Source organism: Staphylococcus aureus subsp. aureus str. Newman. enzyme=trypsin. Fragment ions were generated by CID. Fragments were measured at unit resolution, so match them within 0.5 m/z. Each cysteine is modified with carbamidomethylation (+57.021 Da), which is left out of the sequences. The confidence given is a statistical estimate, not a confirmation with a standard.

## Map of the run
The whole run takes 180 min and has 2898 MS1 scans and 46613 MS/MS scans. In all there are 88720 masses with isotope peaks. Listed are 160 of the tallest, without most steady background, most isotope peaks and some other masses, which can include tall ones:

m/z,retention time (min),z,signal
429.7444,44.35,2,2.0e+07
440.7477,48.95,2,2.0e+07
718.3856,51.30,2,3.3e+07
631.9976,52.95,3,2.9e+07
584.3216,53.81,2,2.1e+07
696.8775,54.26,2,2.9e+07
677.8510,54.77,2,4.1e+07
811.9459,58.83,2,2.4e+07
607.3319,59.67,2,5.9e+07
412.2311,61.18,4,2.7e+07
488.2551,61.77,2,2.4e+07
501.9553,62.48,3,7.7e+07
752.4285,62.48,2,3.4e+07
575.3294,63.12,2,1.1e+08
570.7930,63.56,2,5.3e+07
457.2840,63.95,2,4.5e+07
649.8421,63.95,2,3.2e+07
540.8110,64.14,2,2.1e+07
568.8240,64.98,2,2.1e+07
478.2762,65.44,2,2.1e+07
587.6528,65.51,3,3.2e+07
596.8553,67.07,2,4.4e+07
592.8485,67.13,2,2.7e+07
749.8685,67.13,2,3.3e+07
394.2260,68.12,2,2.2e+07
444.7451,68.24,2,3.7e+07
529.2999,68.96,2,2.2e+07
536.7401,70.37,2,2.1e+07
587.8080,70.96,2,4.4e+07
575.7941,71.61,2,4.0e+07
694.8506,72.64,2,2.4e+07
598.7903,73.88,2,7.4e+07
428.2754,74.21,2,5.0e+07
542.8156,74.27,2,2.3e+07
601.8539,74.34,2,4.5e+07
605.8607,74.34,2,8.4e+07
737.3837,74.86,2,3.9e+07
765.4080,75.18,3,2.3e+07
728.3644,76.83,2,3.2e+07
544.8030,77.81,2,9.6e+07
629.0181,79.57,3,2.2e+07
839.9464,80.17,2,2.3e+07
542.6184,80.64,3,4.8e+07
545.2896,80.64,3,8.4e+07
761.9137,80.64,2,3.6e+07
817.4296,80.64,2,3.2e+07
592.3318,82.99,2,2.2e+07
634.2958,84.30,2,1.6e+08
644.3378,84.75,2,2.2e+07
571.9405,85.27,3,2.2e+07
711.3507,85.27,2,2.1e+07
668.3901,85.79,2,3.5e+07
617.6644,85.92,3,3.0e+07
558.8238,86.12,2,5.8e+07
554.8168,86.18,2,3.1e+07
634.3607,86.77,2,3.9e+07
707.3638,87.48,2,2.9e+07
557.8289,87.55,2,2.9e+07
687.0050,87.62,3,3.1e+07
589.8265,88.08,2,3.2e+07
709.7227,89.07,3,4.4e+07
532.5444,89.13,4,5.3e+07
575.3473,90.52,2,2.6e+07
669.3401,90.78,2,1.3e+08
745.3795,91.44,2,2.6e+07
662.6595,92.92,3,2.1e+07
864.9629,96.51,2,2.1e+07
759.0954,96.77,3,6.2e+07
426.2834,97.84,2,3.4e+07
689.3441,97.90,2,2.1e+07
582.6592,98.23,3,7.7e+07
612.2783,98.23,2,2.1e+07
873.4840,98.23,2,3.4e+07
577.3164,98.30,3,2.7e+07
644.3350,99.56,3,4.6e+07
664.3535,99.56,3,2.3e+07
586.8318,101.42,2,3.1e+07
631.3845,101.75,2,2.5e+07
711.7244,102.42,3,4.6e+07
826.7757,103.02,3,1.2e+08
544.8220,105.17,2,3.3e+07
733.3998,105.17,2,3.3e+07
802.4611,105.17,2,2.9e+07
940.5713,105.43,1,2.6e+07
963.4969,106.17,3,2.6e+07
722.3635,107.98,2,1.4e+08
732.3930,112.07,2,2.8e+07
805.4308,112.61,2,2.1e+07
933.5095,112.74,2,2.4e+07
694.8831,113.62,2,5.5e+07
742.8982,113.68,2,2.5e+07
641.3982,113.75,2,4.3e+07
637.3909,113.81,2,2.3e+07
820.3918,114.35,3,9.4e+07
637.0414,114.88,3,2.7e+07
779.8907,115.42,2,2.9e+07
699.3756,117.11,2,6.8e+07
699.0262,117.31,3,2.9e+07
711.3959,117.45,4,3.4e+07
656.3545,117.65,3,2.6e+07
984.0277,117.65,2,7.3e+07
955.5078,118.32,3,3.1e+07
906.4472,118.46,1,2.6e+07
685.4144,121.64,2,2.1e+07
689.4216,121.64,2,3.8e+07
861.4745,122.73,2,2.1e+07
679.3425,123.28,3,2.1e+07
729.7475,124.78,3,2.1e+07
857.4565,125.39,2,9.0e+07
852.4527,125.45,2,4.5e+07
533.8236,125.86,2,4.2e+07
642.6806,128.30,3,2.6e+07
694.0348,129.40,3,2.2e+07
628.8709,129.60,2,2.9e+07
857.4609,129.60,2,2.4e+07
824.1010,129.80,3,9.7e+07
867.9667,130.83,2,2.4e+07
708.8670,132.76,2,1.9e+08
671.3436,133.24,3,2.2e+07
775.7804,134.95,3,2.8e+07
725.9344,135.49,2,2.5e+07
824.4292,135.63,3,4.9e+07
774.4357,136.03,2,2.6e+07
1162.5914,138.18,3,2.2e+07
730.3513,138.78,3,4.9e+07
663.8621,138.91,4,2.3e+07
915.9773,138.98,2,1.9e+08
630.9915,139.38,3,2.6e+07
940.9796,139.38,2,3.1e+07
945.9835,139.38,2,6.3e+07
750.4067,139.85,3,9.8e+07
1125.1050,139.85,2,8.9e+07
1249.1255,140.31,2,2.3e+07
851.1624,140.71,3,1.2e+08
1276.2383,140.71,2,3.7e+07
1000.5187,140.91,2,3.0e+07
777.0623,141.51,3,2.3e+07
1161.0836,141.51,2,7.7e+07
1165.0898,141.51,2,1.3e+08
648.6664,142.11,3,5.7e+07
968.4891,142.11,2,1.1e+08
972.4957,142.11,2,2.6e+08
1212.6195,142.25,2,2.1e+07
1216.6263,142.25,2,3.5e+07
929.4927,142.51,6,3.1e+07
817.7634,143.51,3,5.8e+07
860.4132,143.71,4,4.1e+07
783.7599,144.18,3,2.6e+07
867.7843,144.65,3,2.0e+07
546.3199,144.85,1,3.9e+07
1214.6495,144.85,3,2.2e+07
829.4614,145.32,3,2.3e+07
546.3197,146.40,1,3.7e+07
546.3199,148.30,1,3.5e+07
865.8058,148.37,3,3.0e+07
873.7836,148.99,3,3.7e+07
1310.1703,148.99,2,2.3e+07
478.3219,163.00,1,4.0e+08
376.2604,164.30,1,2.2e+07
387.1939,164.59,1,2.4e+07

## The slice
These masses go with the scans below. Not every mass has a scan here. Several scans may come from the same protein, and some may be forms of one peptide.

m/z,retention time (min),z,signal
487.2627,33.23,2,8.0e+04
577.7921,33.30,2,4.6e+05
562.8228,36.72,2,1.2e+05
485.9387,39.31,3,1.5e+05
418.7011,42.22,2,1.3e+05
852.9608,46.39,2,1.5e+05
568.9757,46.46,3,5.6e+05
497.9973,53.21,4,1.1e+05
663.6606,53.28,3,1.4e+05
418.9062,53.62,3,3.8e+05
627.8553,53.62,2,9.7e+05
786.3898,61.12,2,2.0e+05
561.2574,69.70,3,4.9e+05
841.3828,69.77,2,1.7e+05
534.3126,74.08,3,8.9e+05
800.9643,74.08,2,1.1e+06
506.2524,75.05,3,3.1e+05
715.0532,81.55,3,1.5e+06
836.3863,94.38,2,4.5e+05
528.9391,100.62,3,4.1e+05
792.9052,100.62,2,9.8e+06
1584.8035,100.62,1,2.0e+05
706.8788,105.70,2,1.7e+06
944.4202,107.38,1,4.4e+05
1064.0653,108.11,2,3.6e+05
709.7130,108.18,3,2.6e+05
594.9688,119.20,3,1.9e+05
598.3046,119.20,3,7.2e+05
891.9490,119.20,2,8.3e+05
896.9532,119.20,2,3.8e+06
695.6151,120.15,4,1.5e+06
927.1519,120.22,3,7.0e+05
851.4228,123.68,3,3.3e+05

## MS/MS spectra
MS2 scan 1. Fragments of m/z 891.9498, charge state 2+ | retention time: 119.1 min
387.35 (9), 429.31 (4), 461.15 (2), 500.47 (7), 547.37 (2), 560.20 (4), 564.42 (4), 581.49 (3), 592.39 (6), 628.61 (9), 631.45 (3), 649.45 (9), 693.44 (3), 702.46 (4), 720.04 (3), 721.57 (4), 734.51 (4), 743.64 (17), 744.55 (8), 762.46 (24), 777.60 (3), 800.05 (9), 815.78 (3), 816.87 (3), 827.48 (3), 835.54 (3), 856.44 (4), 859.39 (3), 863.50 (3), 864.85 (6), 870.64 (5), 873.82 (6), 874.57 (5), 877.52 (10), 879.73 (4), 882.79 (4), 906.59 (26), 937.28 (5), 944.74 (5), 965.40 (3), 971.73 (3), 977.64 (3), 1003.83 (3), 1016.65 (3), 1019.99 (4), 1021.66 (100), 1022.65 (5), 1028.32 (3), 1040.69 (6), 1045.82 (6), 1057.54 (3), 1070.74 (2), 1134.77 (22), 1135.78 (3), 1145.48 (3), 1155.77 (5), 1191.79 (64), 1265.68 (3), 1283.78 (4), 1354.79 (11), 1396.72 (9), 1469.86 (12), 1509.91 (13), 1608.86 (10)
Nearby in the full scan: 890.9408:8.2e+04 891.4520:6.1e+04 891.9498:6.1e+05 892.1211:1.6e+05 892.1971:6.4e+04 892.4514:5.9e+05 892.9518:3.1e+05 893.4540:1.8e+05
Proposed sequence: ALEDYGIDYDQIIVR [99%]
Source protein: Universal stress protein family protein (NWMN_1600, A0A0H3K8R0)
Fragment matches: 387.35 [y3] | 500.47 [y4] | 628.61 [y5] | 743.64 [y6] | 906.59 [y7] | 1021.66 [y8] | 1134.77 [y9] | 1191.79 [y10] | 1354.79 [y11] | 1469.86 [y12] | 800.05 [y13++] | 429.31 [b4] | 592.39 [b5] | 649.45 [b6] | 762.46 [b7] | 877.52 [b8] | 1040.69 [b9] | 1283.78 [b11] | 1396.72 [b12] | 1509.91 [b13] | 1608.86 [b14] | 631.45 [b6-H2O] | 1265.68 [b11-H2O] | 564.42 [a5] | 734.51 [a7] | 744.55 [y6 M+1] | 1135.78 [y9 M+1]

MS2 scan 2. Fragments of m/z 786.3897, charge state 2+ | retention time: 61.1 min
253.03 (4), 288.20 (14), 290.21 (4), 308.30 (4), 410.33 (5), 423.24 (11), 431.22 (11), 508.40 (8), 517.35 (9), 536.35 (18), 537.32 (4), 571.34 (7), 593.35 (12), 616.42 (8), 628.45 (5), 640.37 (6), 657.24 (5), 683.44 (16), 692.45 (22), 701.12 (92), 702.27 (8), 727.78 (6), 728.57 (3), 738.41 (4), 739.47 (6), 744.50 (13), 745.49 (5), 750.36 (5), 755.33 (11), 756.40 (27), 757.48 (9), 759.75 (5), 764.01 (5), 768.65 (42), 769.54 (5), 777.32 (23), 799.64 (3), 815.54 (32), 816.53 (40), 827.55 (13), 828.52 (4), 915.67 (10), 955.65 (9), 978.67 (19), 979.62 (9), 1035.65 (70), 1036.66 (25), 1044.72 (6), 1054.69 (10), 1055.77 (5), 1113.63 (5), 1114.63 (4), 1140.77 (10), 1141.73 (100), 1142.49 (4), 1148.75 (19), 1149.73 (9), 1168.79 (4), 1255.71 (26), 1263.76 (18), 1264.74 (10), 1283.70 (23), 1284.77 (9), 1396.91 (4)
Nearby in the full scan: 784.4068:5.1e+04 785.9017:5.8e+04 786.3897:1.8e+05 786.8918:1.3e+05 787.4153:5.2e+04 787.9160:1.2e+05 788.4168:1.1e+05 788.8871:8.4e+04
Proposed sequence: AVHDLGYAQVNDIR with an M+1 precursor [90%]
Source protein: Phosphoribosylformylglycinamidine synthase subunit PurS (purS, A0A0H3JUS1)
Fragment matches: 288.20 [y2] | 517.35 [y4] | 616.42 [y5] | 744.50 [y6] | 815.54 [y7] | 978.67 [y8] | 1035.65 [y9] | 1148.75 [y10] | 1263.76 [y11] | 701.12 [y12++] | 308.30 [b3] | 423.24 [b4] | 536.35 [b5] | 593.35 [b6] | 756.40 [b7] | 827.55 [b8] | 955.65 [b9] | 1054.69 [b10] | 1168.79 [b11] | 1283.70 [b12] | 1396.91 [b13] | 290.21 [b3-H2O] | 738.41 [b7-H2O] | 739.47 [b7-NH3] | 508.40 [a5] | 1255.71 [a12] | 777.32 [precursor-H2O++] | 537.32 [b5 M+1] | 745.49 [y6 M+1] | 757.48 [b7 M+1] | 828.52 [b8 M+1] | 979.62 [y8 M+1] | 1055.77 [b10 M+1] | 1149.73 [y10 M+1] | 1264.74 [y11 M+1] | 1284.77 [b12 M+1]

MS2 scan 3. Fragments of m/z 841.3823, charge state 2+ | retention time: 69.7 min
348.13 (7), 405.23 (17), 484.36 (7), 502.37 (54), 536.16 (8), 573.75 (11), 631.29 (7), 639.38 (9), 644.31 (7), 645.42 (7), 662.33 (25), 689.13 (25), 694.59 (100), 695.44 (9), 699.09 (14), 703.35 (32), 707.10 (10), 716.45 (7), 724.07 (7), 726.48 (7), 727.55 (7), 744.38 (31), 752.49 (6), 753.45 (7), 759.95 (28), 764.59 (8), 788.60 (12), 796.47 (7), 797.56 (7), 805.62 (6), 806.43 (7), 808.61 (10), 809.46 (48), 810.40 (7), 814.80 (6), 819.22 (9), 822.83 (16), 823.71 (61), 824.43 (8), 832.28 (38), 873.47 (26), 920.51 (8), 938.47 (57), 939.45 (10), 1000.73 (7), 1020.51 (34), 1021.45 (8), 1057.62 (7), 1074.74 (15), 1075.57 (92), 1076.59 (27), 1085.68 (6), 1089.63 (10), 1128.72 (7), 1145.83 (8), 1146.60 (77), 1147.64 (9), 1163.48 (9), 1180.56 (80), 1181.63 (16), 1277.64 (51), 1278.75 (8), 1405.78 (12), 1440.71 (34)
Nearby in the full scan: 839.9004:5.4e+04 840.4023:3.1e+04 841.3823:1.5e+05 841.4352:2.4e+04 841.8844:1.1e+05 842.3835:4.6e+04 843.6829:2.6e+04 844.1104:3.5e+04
Proposed sequence: YLQMAHEFCPYSK(+8) [99%]
Source protein: Organic hydroperoxide resistance protein-like (SAV0828, Q99VH8)
Fragment matches: 502.37 [y4] | 662.33 [y5] | 809.46 [y6] | 938.47 [y7] | 1075.57 [y8] | 1146.60 [y9] | 573.75 [y9++] | 1277.64 [y10] | 1405.78 [y11] | 703.35 [y11++] | 759.95 [y12++] | 744.38 [b6] | 873.47 [b7] | 1020.51 [b8] | 1180.56 [b9] | 1440.71 [b11] | 764.59 [b12++] | 484.36 [y4-H2O] | 644.31 [y5-H2O] | 920.51 [y7-H2O] | 1057.62 [y8-H2O] | 1128.72 [y9-H2O] | 726.48 [b6-H2O] | 1163.48 [b9-NH3] | 716.45 [a6] | 405.23 [y3 or b3] | 639.38 [y10++ or b10++] | 832.28 [precursor-H2O++] | 810.40 [y6 M+1] | 939.45 [y7 M+1] | 1021.45 [b8 M+1] | 1076.59 [y8 M+1] | 1147.64 [y9 M+1] | 1181.63 [b9 M+1] | 1278.75 [y10 M+1]

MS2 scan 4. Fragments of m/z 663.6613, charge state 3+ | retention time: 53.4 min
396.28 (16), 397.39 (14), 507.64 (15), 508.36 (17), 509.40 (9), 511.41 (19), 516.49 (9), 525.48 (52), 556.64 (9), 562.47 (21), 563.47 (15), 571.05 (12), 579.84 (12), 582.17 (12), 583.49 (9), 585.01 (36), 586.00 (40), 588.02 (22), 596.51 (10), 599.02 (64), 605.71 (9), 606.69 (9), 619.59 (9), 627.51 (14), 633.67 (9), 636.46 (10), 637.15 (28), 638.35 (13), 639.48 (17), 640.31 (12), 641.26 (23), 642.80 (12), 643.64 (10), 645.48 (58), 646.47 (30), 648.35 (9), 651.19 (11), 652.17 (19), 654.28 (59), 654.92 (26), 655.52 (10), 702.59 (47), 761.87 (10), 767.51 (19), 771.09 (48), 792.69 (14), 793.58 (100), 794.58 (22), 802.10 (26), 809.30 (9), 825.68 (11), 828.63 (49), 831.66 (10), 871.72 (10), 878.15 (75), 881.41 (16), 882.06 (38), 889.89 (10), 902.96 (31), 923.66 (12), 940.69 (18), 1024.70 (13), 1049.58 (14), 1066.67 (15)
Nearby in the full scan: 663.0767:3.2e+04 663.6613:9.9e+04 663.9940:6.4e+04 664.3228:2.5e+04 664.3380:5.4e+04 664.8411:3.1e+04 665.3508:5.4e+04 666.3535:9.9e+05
Proposed sequence: AYVDHPQTHFPLNEQGK(+8) [99%]
Source protein: 33 kDa chaperonin (hslO, A6QEG4)
Fragment matches: 583.49 [y5] | 793.58 [y7] | 940.69 [y8] | 654.28 [y11++] | 702.59 [y12++] | 771.09 [y13++] | 828.63 [y14++] | 878.15 [y15++] | 586.00 [y15+++] | 1049.58 [b9] | 525.48 [b9++] | 599.02 [b10++] | 825.68 [b14++] | 794.58 [y7 M+1]

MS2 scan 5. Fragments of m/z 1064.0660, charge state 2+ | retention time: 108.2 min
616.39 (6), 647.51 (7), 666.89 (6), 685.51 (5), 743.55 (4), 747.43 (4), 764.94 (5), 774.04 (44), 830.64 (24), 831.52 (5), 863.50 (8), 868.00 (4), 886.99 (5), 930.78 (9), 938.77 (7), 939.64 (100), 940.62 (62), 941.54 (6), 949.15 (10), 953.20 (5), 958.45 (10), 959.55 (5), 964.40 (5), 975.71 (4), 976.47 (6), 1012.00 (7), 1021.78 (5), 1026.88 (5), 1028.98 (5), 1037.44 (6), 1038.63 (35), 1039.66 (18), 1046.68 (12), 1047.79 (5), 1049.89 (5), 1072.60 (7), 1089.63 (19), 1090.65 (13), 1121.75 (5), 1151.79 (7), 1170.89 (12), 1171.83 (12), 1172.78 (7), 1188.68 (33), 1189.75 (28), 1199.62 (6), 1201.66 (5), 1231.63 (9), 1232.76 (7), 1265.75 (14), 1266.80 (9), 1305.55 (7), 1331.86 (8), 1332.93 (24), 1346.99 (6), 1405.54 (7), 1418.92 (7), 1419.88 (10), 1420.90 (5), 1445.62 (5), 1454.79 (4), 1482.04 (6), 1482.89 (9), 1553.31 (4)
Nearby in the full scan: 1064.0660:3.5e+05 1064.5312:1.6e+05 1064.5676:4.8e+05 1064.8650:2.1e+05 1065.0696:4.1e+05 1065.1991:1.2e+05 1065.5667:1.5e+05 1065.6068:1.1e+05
Proposed sequence: IVYQAASENLVPVTLEMGGK(+8) [90%]
Source protein: Aldehyde dehydrogenase (NWMN_1858, A0A0H3KDU5)
Fragment matches: 743.55 [y7] | 939.64 [y9] | 1038.63 [y10] | 1151.79 [y11] | 1265.75 [y12] | 976.47 [b9] | 1089.63 [b10] | 1188.68 [b11] | 949.15 [y18-H2O++] | 958.45 [b9-H2O] | 1072.60 [b10-NH3] | 940.62 [y9 M+1] | 1039.66 [y10 M+1] | 1090.65 [b10 M+1] | 1189.75 [b11 M+1] | 1266.80 [y12 M+1]

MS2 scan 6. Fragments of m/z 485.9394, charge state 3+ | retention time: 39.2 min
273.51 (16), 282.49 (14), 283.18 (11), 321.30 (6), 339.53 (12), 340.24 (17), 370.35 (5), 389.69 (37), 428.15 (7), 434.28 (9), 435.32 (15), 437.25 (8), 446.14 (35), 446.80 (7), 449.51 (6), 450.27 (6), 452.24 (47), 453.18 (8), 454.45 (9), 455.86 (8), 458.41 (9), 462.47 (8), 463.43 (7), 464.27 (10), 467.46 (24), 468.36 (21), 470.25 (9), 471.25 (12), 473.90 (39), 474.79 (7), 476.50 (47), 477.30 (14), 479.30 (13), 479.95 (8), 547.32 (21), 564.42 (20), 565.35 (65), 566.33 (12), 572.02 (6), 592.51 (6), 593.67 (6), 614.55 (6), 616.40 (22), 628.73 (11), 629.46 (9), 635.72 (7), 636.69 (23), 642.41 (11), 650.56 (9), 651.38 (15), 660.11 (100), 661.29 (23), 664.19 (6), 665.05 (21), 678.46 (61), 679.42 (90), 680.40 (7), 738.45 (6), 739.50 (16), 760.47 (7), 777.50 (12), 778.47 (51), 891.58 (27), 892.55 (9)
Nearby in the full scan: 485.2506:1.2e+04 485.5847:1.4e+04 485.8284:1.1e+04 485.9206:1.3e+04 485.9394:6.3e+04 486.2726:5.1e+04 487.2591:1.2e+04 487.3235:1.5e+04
Proposed sequence: HSNLILVDENR(+10)K(+8) [99%]
Source protein: Rqc2 homolog RqcH (rqcH, A0A0H3K7Q0)
Fragment matches: 321.30 [y2] | 435.32 [y3] | 564.42 [y4] | 679.42 [y5] | 778.47 [y6] | 891.58 [y7] | 446.14 [y7++] | 616.40 [y10++] | 660.11 [y11++] | 452.24 [b4] | 565.35 [b5] | 678.46 [b6] | 777.50 [b7] | 434.28 [b4-H2O] | 642.41 [b11-H2O++] | 389.69 [y6++ or b7++] | 547.32 [b5-H2O or y4-NH3] | 453.18 [b4 M+1] | 566.33 [b5 M+1] | 680.40 [y5 M+1]

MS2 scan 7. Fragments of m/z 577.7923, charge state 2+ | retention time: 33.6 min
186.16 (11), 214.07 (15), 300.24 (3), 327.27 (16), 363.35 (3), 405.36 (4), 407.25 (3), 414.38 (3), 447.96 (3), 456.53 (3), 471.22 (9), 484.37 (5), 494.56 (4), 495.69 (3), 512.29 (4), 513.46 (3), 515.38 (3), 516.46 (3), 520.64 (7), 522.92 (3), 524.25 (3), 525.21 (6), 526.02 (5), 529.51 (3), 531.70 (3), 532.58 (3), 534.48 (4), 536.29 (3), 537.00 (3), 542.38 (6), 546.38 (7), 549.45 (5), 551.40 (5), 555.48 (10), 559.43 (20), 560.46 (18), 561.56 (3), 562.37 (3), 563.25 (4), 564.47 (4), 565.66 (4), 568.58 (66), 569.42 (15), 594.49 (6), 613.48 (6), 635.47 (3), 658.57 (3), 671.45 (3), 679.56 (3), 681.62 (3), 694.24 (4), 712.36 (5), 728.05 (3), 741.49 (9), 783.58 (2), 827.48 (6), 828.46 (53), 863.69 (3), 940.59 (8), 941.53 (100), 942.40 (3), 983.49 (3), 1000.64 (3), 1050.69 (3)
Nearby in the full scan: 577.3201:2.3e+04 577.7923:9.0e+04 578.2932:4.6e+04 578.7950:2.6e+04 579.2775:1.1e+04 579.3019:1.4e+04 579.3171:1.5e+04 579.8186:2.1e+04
Proposed sequence: NVISQEEAEK(+8) [99%]
Source protein: Organic hydroperoxide resistance protein-like (SAV0828, Q99VH8)
Fragment matches: 484.37 [y4] | 741.49 [y6] | 828.46 [y7] | 941.53 [y8] | 471.22 [y8++] | 214.07 [b2] | 327.27 [b3] | 414.38 [b4] | 542.38 [b5] | 671.45 [b6] | 1000.64 [b9] | 524.25 [b5-H2O] | 983.49 [b9-NH3] | 186.16 [a2] | 568.58 [precursor-H2O++] | 942.40 [y8 M+1]

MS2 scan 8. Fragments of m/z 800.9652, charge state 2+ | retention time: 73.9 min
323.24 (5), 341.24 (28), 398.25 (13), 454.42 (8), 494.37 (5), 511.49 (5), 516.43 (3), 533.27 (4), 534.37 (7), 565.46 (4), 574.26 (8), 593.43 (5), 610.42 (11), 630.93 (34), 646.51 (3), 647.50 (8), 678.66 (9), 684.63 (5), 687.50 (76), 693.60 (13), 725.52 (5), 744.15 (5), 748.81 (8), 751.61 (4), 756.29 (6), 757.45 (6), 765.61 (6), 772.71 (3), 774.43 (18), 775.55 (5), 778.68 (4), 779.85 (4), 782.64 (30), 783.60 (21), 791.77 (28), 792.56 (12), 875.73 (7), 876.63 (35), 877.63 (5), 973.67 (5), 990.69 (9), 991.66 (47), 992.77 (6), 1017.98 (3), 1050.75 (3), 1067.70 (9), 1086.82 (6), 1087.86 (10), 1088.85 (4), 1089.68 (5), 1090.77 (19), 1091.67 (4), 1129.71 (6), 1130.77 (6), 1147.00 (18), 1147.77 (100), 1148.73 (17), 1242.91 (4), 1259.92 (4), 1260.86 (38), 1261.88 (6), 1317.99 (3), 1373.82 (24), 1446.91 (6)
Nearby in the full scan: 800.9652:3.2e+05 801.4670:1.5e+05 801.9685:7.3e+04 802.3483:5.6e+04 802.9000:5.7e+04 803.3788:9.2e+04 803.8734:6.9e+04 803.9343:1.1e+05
Proposed sequence: NILLGVDTQLK(+8)NEK(+8) [99%]
Source protein: Universal stress protein family protein (NWMN_1600, A0A0H3K8R0)
Fragment matches: 398.25 [y3] | 534.37 [y4] | 647.50 [y5] | 775.55 [y6] | 876.63 [y7] | 991.66 [y8] | 1090.77 [y9] | 1147.77 [y10] | 1260.86 [y11] | 630.93 [y11++] | 1373.82 [y12] | 687.50 [y12++] | 744.15 [y13++] | 341.24 [b3] | 454.42 [b4] | 511.49 [b5] | 610.42 [b6] | 725.52 [b7] | 1067.70 [b10] | 1317.99 [b12] | 1446.91 [b13] | 516.43 [y4-H2O] | 973.67 [y8-H2O] | 1129.71 [y10-H2O] | 1130.77 [y10-NH3] | 1242.91 [y11-H2O] | 678.66 [y12-H2O++] | 323.24 [b3-H2O] | 494.37 [b5-NH3] | 593.43 [b6-NH3] | 1050.75 [b10-NH3] | 791.77 [precursor-H2O++] | 877.63 [y7 M+1] | 992.77 [y8 M+1] | 1091.67 [y9 M+1] | 1148.73 [y10 M+1] | 1261.88 [y11 M+1]

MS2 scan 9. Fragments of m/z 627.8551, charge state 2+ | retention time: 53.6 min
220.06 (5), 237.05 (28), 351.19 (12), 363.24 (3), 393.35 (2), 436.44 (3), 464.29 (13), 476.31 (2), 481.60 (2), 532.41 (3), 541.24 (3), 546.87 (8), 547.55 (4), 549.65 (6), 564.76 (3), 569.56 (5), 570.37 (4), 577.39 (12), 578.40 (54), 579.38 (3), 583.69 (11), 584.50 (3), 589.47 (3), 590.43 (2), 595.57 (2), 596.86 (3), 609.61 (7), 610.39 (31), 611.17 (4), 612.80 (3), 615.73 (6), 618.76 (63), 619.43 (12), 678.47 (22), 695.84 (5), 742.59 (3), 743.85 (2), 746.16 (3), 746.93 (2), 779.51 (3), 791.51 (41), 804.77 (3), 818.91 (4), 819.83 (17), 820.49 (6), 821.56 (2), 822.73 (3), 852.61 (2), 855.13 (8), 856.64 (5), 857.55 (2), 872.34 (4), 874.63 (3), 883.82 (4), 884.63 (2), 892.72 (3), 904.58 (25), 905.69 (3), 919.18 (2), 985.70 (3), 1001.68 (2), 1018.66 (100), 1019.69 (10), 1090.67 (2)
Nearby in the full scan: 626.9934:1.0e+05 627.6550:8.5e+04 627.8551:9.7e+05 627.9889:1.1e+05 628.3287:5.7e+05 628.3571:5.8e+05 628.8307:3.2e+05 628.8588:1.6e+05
Proposed sequence: VHNIITTLSEK [99%]
Source protein: Phosphoribosylformylglycinamidine synthase subunit PurS (purS, A0A0H3JUS1)
Fragment matches: 363.24 [y3] | 476.31 [y4] | 791.51 [y7] | 904.58 [y8] | 1018.66 [y9] | 578.40 [y10++] | 237.05 [b2] | 351.19 [b3] | 464.29 [b4] | 779.51 [b7] | 892.72 [b8] | 1001.68 [y9-NH3] | 874.63 [b8-H2O] | 1090.67 [b10-H2O] | 577.39 [y5 or b5] | 678.47 [b6 or y6] | 618.76 [precursor-H2O++] | 905.69 [y8 M+1] | 1019.69 [y9 M+1]

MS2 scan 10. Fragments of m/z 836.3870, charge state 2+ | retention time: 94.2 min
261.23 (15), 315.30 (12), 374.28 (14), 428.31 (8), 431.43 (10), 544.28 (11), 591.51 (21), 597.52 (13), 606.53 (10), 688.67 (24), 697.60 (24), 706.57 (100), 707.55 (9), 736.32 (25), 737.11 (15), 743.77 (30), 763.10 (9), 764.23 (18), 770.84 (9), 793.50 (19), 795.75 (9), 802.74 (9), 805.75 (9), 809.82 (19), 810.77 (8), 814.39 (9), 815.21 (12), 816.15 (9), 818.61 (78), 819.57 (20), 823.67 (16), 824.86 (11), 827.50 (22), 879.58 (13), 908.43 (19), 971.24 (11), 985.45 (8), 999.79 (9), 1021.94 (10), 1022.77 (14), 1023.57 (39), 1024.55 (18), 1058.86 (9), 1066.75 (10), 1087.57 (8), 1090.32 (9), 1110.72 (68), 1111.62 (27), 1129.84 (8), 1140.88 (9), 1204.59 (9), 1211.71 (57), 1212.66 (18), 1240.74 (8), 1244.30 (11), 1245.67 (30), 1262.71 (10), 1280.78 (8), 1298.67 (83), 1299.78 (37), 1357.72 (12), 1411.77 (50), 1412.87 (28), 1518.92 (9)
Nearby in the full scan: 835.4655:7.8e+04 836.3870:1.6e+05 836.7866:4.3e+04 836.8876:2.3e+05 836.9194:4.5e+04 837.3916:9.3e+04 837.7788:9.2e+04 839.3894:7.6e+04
Proposed sequence: FILSTSDDSDYICK(+8) [99%]
Source protein: Uncharacterized protein (NWMN_1848, A0A0H3KHK4)
Fragment matches: 315.30 [y2] | 428.31 [y3] | 591.51 [y4] | 706.57 [y5] | 793.50 [y6] | 908.43 [y7] | 1023.57 [y8] | 1110.72 [y9] | 1211.71 [y10] | 606.53 [y10++] | 1298.67 [y11] | 1411.77 [y12] | 763.10 [y13++] | 261.23 [b2] | 374.28 [b3] | 879.58 [b8] | 1357.72 [b12] | 827.50 [precursor-H2O++] | 707.55 [y5 M+1] | 1024.55 [y8 M+1] | 1111.62 [y9 M+1] | 1212.66 [y10 M+1] | 1299.78 [y11 M+1] | 1412.87 [y12 M+1]

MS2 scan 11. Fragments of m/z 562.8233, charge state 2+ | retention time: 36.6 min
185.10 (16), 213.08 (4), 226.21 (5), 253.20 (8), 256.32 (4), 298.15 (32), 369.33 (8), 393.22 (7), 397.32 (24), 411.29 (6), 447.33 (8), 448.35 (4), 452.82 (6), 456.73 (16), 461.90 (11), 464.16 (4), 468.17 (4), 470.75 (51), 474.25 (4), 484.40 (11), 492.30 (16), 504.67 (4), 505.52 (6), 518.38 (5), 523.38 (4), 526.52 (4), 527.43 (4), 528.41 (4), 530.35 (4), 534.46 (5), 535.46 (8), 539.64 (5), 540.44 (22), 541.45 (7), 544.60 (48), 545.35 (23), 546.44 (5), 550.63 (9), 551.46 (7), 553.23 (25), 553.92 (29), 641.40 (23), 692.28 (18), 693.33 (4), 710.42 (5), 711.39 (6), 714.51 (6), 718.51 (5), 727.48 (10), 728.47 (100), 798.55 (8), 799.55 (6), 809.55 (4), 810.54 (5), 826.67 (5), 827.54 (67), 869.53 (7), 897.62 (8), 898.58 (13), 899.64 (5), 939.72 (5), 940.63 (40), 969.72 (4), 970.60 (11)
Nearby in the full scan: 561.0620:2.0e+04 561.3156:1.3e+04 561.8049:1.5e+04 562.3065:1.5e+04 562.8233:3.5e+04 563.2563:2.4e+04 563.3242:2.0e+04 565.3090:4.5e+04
Proposed sequence: AIIVSTEQQK(+8) [99%]
Source protein: Glycosyl transferase, group 1 family protein (NWMN_0527, A0A0H3KB58)
Fragment matches: 411.29 [y3] | 540.44 [y4] | 641.40 [y5] | 728.47 [y6] | 827.54 [y7] | 940.63 [y8] | 470.75 [y8++] | 527.43 [y9++] | 185.10 [b2] | 298.15 [b3] | 397.32 [b4] | 484.40 [b5] | 714.51 [b7] | 970.60 [b9] | 393.22 [y3-H2O] | 523.38 [y4-NH3] | 710.42 [y6-H2O] | 711.39 [y6-NH3] | 809.55 [y7-H2O] | 810.54 [y7-NH3] | 461.90 [y8-H2O++] | 369.33 [a4] | 553.92 [precursor-H2O++] | 541.45 [y4 M+1]

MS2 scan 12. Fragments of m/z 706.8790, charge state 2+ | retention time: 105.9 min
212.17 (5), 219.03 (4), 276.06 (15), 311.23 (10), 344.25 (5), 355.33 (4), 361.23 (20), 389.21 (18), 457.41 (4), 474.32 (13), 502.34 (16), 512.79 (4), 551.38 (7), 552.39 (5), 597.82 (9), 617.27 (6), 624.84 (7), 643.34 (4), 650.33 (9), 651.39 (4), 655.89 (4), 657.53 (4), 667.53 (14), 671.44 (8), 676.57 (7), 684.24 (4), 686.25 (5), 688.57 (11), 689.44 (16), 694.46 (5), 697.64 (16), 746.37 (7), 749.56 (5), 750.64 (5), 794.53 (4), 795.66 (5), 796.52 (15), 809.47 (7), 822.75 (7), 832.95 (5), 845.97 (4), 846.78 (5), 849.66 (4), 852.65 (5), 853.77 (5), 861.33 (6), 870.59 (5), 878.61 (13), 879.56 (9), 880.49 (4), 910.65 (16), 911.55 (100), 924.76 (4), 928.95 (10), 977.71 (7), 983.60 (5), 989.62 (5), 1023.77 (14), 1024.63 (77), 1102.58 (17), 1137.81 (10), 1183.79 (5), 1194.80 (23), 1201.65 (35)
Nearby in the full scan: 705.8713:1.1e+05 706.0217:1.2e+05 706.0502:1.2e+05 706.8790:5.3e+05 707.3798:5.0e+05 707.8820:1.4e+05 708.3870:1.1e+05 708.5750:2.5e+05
Proposed sequence: AFGLIDEDQIVGK(+8) [99%]
Source protein: Signal peptidase IB (spsB, P0A070)
Fragment matches: 212.17 [y2] | 311.23 [y3] | 552.39 [y5] | 667.53 [y6] | 796.52 [y7] | 911.55 [y8] | 1024.63 [y9] | 512.79 [y9++] | 1137.81 [y10] | 1194.80 [y11] | 597.82 [y11++] | 671.44 [y12++] | 219.03 [b2] | 276.06 [b3] | 389.21 [b4] | 502.34 [b5] | 617.27 [b6] | 746.37 [b7] | 861.33 [b8] | 989.62 [b9] | 1102.58 [b10] | 1201.65 [b11] | 650.33 [y6-NH3] | 1183.79 [b11-H2O] | 361.23 [a4] | 474.32 [a5] | 651.39 [y6-NH3 M+1]

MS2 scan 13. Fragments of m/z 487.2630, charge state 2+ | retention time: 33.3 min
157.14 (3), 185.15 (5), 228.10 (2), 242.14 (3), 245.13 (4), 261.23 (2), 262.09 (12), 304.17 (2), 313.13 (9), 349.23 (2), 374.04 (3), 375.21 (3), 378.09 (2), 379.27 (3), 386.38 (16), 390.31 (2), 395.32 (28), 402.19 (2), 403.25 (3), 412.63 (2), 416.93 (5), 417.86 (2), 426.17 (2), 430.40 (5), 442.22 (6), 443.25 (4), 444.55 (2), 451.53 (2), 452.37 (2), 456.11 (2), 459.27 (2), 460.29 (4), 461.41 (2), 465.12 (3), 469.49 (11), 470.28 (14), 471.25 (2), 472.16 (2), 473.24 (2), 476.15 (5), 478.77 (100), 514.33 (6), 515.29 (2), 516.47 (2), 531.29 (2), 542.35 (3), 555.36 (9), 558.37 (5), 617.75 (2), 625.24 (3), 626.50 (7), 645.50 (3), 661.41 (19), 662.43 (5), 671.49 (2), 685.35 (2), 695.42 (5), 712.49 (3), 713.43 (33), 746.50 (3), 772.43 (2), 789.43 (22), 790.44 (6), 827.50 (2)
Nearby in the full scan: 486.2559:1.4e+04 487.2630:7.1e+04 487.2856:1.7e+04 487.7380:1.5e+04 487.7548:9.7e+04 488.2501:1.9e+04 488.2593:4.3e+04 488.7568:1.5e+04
Proposed sequence: AIQFANSSK(+8) [99%]
Source protein: Serine protease HtrA-like (NWMN_1621, A0A0H3K902)
Fragment matches: 242.14 [y2] | 661.41 [y6] | 789.43 [y7] | 395.32 [y7++] | 185.15 [b2] | 313.13 [b3] | 460.29 [b4] | 531.29 [b5] | 645.50 [b6] | 772.43 [y7-NH3] | 386.38 [y7-H2O++] | 442.22 [b4-H2O] | 157.14 [a2] | 662.43 [y6 M+1] | 790.44 [y7 M+1]

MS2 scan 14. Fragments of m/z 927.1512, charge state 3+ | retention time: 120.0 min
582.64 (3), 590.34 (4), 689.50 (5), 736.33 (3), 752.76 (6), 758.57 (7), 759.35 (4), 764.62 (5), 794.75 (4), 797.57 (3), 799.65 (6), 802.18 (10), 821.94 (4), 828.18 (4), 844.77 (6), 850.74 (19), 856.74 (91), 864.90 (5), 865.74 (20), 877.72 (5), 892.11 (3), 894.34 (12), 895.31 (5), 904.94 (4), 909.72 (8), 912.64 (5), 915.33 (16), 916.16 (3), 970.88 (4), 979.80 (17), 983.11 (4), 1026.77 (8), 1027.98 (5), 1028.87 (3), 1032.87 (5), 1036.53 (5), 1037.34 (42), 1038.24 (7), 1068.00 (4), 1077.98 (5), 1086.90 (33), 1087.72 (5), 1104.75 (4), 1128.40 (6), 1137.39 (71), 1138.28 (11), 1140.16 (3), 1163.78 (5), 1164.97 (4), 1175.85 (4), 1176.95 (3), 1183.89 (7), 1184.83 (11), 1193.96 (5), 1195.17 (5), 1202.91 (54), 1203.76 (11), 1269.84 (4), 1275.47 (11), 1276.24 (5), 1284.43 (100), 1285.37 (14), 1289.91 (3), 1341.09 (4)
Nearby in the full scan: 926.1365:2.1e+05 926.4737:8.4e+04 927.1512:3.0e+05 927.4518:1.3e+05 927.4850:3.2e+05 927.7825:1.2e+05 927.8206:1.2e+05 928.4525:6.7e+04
Proposed sequence: VLYMTVDEVSDEK(+8)VHNIITTLSEK(+8) [99%]
Source protein: Phosphoribosylformylglycinamidine synthase subunit PurS (purS, A0A0H3JUS1)
Fragment matches: 912.64 [y8] | 1026.77 [y9] | 1163.78 [y10] | 764.62 [y13++] | 821.94 [y14++] | 865.74 [y15++] | 915.33 [y16++] | 979.80 [y17++] | 1037.34 [y18++] | 1086.90 [y19++] | 1202.91 [y21++] | 802.18 [y21+++] | 1284.43 [y22++] | 856.74 [y22+++] | 894.34 [y23+++] | 590.34 [b5-H2O] | 1137.39 [y20++ or b10] | 1275.47 [y22-H2O++ or y22-NH3++] | 1164.97 [y10 M+1]

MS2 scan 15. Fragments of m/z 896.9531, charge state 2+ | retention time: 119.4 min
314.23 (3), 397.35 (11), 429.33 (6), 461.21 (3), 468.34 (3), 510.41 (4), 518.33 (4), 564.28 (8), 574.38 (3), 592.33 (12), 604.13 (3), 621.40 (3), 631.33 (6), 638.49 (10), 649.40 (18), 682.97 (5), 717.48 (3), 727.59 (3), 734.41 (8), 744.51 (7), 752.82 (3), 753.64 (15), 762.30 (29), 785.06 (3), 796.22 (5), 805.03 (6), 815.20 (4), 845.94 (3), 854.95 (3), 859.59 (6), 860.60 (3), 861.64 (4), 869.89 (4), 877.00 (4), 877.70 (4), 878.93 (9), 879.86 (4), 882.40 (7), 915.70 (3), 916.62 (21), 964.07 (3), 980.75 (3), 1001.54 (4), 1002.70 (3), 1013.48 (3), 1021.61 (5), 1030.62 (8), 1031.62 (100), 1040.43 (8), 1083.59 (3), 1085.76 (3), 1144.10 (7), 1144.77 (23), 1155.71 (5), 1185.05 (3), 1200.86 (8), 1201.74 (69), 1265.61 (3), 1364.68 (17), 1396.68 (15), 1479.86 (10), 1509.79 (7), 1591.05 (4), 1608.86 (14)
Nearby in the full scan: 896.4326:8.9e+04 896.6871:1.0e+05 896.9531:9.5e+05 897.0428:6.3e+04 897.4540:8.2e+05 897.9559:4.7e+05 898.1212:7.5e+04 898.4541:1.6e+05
Compared with scan 1, the neutral mass is about 10.01 Da heavier. The peaks in common include that scan's b4, b5, b6, b7, b9, b12 and b13. Moved by the same mass: scan 1's y3 to 397.35, y4 to 510.41, y5 to 638.49, y6 to 753.64, y7 to 916.62.
Proposed sequence: ALEDYGIDYDQIIVR(+10) [99%]
Source protein: Universal stress protein family protein (NWMN_1600, A0A0H3K8R0)
Fragment matches: 397.35 [y3] | 510.41 [y4] | 638.49 [y5] | 753.64 [y6] | 916.62 [y7] | 1031.62 [y8] | 1144.77 [y9] | 1201.74 [y10] | 1364.68 [y11] | 682.97 [y11++] | 1479.86 [y12] | 805.03 [y13++] | 861.64 [y14++] | 314.23 [b3] | 429.33 [b4] | 592.33 [b5] | 649.40 [b6] | 762.30 [b7] | 1040.43 [b9] | 1155.71 [b10] | 1396.68 [b12] | 1509.79 [b13] | 574.38 [b5-H2O] | 631.33 [b6-H2O] | 744.51 [b7-H2O] | 859.59 [b8-H2O] | 1265.61 [b11-H2O] | 564.28 [a5] | 734.41 [a7] | 1608.86 [y13 or b14] | 860.60 [b8-H2O M+1]

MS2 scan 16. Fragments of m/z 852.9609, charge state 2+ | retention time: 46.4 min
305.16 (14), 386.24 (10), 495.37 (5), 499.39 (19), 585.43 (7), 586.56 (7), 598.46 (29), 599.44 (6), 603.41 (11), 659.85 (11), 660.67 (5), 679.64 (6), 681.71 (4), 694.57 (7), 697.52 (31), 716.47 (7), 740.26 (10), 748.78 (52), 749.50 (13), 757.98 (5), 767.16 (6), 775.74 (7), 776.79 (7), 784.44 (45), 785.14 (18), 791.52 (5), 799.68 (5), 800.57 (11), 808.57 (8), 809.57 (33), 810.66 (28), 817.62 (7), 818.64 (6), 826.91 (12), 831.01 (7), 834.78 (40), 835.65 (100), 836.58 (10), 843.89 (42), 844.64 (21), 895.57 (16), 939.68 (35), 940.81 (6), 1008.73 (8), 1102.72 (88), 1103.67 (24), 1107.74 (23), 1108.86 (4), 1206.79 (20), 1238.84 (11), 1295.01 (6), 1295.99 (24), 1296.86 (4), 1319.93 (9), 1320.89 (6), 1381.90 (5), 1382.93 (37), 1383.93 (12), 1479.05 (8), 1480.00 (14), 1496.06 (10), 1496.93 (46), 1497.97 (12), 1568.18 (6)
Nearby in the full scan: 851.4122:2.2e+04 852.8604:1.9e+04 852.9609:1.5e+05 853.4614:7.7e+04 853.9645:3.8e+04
Proposed sequence: HANSGK(+8)YEIVVLSNR(+10) [99%]
Source protein: Universal stress protein family protein (NWMN_1600, A0A0H3K8R0)
Fragment matches: 386.24 [y3] | 499.39 [y4] | 598.46 [y5] | 697.52 [y6] | 810.66 [y7] | 939.68 [y8] | 1102.72 [y9] | 1238.84 [y10] | 1295.99 [y11] | 1382.93 [y12] | 1496.93 [y13] | 784.44 [y14++] | 603.41 [b6] | 895.57 [b8] | 1008.73 [b9] | 1107.74 [b10] | 1206.79 [b11] | 1319.93 [b12] | 679.64 [y6-H2O] | 1480.00 [y13-NH3] | 740.26 [y13-H2O++] | 775.74 [y14-H2O++] | 305.16 [b3-H2O] | 585.43 [b6-H2O] | 586.56 [b6-NH3] | 749.50 [b7-NH3] | 843.89 [precursor-H2O++] | 599.44 [y5 M+1] | 940.81 [y8 M+1] | 1103.67 [y9 M+1] | 1108.86 [b10 M+1] | 1296.86 [y11 M+1] | 1320.89 [b12 M+1] | 1383.93 [y12 M+1] | 1497.97 [y13 M+1]

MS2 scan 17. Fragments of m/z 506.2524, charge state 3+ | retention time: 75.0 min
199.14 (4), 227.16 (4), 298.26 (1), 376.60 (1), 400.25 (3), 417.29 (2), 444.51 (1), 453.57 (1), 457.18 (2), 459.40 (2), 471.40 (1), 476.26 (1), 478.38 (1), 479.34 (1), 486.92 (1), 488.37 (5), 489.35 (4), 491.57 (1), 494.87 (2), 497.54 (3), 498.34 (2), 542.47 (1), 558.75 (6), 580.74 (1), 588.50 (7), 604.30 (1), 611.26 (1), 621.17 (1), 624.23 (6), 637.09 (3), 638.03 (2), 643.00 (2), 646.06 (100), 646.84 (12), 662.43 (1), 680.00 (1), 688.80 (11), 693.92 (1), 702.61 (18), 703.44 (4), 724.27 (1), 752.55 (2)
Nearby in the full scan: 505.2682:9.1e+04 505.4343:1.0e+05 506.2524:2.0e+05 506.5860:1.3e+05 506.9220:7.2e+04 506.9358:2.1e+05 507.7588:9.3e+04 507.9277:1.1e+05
Proposed sequence: ILDYVNHFDSQR(+10) [99%]
Source protein: Glycosyl transferase, group 1 family protein (NWMN_0527, A0A0H3KB58)
Fragment matches: 588.50 [y9++] | 646.06 [y10++] | 702.61 [y11++] | 227.16 [b2] | 199.14 [a2]

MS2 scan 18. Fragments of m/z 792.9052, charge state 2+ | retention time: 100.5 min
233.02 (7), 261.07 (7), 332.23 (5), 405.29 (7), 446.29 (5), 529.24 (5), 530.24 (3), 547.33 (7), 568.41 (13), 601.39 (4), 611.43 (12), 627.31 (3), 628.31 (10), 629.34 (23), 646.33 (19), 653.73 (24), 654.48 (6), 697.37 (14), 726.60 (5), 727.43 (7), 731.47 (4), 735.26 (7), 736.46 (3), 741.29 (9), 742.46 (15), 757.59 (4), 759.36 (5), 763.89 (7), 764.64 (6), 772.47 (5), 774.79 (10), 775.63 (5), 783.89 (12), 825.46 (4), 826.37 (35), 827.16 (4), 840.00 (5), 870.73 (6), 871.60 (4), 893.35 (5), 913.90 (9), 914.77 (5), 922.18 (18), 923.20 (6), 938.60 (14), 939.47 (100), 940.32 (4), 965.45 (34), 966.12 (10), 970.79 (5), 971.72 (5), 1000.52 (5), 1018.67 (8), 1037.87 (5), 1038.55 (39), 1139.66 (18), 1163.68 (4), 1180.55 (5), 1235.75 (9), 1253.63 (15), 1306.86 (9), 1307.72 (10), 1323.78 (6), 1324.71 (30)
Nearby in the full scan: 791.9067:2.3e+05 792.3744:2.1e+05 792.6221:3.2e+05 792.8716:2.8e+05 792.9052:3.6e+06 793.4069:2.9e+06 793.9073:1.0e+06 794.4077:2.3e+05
Proposed sequence: LFANTVIEEYSYK(+8) [99%]
Source protein: Phosphoribosylformylglycinamidine synthase subunit PurS (purS, A0A0H3JUS1)
Fragment matches: 405.29 [y3] | 568.41 [y4] | 697.37 [y5] | 826.37 [y6] | 939.47 [y7] | 1038.55 [y8] | 1139.66 [y9] | 1253.63 [y10] | 627.31 [y10++] | 1324.71 [y11] | 261.07 [b2] | 332.23 [b3] | 446.29 [b4] | 547.33 [b5] | 646.33 [b6] | 759.36 [b7] | 1180.55 [b10] | 1307.72 [y11-NH3] | 529.24 [b5-H2O] | 628.31 [b6-H2O] | 629.34 [b6-NH3] | 742.46 [b7-NH3] | 1000.52 [b9-NH3] | 1163.68 [b10-NH3] | 731.47 [a7] | 783.89 [precursor-H2O++] | 940.32 [y7 M+1]

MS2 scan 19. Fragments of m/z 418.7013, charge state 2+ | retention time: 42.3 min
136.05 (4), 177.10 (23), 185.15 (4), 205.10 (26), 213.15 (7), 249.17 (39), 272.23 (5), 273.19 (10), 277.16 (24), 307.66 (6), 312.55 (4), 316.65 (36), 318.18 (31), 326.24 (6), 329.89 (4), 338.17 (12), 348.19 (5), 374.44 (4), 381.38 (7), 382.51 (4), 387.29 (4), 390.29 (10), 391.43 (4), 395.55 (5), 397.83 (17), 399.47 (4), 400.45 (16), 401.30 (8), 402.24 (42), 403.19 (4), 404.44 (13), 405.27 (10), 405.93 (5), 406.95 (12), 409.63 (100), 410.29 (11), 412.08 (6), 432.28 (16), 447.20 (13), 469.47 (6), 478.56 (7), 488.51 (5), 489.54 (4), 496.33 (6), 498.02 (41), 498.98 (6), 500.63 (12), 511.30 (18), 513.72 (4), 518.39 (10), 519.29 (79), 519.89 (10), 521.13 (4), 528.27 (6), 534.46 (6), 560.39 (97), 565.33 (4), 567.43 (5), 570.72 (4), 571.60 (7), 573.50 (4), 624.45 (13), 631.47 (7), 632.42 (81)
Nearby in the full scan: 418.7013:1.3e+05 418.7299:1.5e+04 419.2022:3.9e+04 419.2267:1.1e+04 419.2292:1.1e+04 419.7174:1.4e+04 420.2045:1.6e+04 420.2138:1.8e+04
Proposed sequence: GFLSCSR(+10) [99%]
Source protein: Glycosyl transferase, group 1 family protein (NWMN_0527, A0A0H3KB58)
Fragment matches: 185.15 [y1] | 272.23 [y2] | 432.28 [y3] | 519.29 [y4] | 632.42 [y5] | 316.65 [y5++] | 390.29 [y6++] | 205.10 [b2] | 318.18 [b3] | 405.27 [b4] | 565.33 [b5] | 387.29 [b4-H2O] | 177.10 [a2] | 409.63 [precursor-H2O++]

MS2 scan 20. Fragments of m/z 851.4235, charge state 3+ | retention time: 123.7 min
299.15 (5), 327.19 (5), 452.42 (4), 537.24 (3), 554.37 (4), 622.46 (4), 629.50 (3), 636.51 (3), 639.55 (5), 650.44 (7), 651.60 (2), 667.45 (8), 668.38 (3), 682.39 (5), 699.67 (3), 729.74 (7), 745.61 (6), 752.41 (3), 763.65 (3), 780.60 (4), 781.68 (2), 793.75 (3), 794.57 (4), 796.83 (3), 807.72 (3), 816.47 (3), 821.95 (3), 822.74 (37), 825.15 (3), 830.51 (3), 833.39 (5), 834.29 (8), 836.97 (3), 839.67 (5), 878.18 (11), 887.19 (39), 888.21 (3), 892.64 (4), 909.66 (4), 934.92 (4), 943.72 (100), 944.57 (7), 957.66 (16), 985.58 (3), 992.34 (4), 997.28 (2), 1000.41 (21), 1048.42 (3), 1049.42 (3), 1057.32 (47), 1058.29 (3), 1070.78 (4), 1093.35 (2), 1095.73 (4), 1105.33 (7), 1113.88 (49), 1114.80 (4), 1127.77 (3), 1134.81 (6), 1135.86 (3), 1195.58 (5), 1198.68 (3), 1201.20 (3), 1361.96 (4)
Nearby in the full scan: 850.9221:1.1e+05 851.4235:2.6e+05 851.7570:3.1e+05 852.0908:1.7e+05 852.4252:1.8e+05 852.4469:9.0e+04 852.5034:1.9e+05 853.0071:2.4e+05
Proposed sequence: YYLNIIEGEWHPQDLNDSPLK(+8) [99%]
Source protein: Uncharacterized protein (NWMN_1848, A0A0H3KHK4)
Fragment matches: 452.42 [y4] | 794.57 [y7] | 636.51 [y11++] | 887.19 [y15++] | 943.72 [y16++] | 1000.41 [y17++] | 1057.32 [y18++] | 1113.88 [y19++] | 327.19 [b2] | 554.37 [b4] | 667.45 [b5] | 780.60 [b6] | 1095.73 [b9] | 878.18 [y15-H2O++] | 650.44 [b5-NH3] | 299.15 [a2] | 822.74 [y14++ or b13++] | 651.60 [b5-NH3 M+1] | 668.38 [b5 M+1] | 781.68 [b6 M+1]

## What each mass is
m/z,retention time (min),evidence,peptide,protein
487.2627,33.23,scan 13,AIQFANSSK(+8),Serine protease HtrA-like (A0A0H3K902)
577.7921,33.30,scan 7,NVISQEEAEK(+8),SAV0828
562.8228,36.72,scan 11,AIIVSTEQQK(+8),"Glycosyl transferase, group 1 family protein (A0A0H3KB58)"
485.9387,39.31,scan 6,HSNLILVDENR(+10)K(+8),rqcH
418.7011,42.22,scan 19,GFLSCSR(+10),"Glycosyl transferase, group 1 family protein (A0A0H3KB58)"
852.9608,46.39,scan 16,HANSGK(+8)YEIVVLSNR(+10),Universal stress protein family protein (A0A0H3K8R0)
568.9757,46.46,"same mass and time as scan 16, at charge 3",HANSGK(+8)YEIVVLSNR(+10),Universal stress protein family protein (A0A0H3K8R0)
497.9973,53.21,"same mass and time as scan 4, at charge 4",AYVDHPQTHFPLNEQGK(+8),hslO
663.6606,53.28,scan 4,AYVDHPQTHFPLNEQGK(+8),hslO
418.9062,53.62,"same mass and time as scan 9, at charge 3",VHNIITTLSEK,purS
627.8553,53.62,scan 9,VHNIITTLSEK,purS
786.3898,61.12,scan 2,AVHDLGYAQVNDIR with an M+1 precursor,purS
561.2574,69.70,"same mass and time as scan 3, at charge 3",YLQMAHEFCPYSK(+8),SAV0828
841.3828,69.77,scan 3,YLQMAHEFCPYSK(+8),SAV0828
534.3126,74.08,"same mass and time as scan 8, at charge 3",NILLGVDTQLK(+8)NEK(+8),Universal stress protein family protein (A0A0H3K8R0)
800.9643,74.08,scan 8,NILLGVDTQLK(+8)NEK(+8),Universal stress protein family protein (A0A0H3K8R0)
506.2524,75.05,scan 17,ILDYVNHFDSQR(+10),"Glycosyl transferase, group 1 family protein (A0A0H3KB58)"
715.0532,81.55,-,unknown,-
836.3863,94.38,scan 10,FILSTSDDSDYICK(+8),Uncharacterized protein (A0A0H3KHK4)
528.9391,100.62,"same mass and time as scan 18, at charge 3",LFANTVIEEYSYK(+8),purS
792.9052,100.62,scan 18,LFANTVIEEYSYK(+8),purS
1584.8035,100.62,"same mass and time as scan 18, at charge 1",LFANTVIEEYSYK(+8),purS
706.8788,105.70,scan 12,AFGLIDEDQIVGK(+8),spsB
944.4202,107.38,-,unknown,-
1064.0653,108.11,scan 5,IVYQAASENLVPVTLEMGGK(+8),Aldehyde dehydrogenase (A0A0H3KDU5)
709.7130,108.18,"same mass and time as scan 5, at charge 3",IVYQAASENLVPVTLEMGGK(+8),Aldehyde dehydrogenase (A0A0H3KDU5)
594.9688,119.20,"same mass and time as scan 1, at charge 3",ALEDYGIDYDQIIVR,Universal stress protein family protein (A0A0H3K8R0)
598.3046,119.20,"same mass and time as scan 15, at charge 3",ALEDYGIDYDQIIVR(+10),Universal stress protein family protein (A0A0H3K8R0)
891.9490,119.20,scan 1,ALEDYGIDYDQIIVR,Universal stress protein family protein (A0A0H3K8R0)
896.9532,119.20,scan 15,ALEDYGIDYDQIIVR(+10),Universal stress protein family protein (A0A0H3K8R0)
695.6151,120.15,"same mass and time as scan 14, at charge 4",VLYMTVDEVSDEK(+8)VHNIITTLSEK(+8),purS
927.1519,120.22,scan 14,VLYMTVDEVSDEK(+8)VHNIITTLSEK(+8),purS
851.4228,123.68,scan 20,YYLNIIEGEWHPQDLNDSPLK(+8),Uncharacterized protein (A0A0H3KHK4)

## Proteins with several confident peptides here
- Scans 1, 8, 15 and 16: 3 peptides of Universal stress protein family protein (NWMN_1600, A0A0H3K8R0). These scans cover residues 4-17, 70-84 and 94-108 of its 137 residues.
- Scans 2, 9, 14 and 18: 4 peptides of Phosphoribosylformylglycinamidine synthase subunit PurS (purS, A0A0H3JUS1). These scans cover residues 25-38 and 42-78 of its 87 residues.
- Scans 3 and 7: 2 peptides of Organic hydroperoxide resistance protein-like (SAV0828, Q99VH8). These scans cover residues 102-124 of its 140 residues.
- Scans 10 and 20: 2 peptides of Uncharacterized protein (NWMN_1848, A0A0H3KHK4). These scans cover residues 20-54 of its 108 residues.
- Scans 11, 17 and 19: 3 peptides of Glycosyl transferase, group 1 family protein (NWMN_0527, A0A0H3KB58). These scans cover residues 121-132, 144-150 and 277-286 of its 496 residues.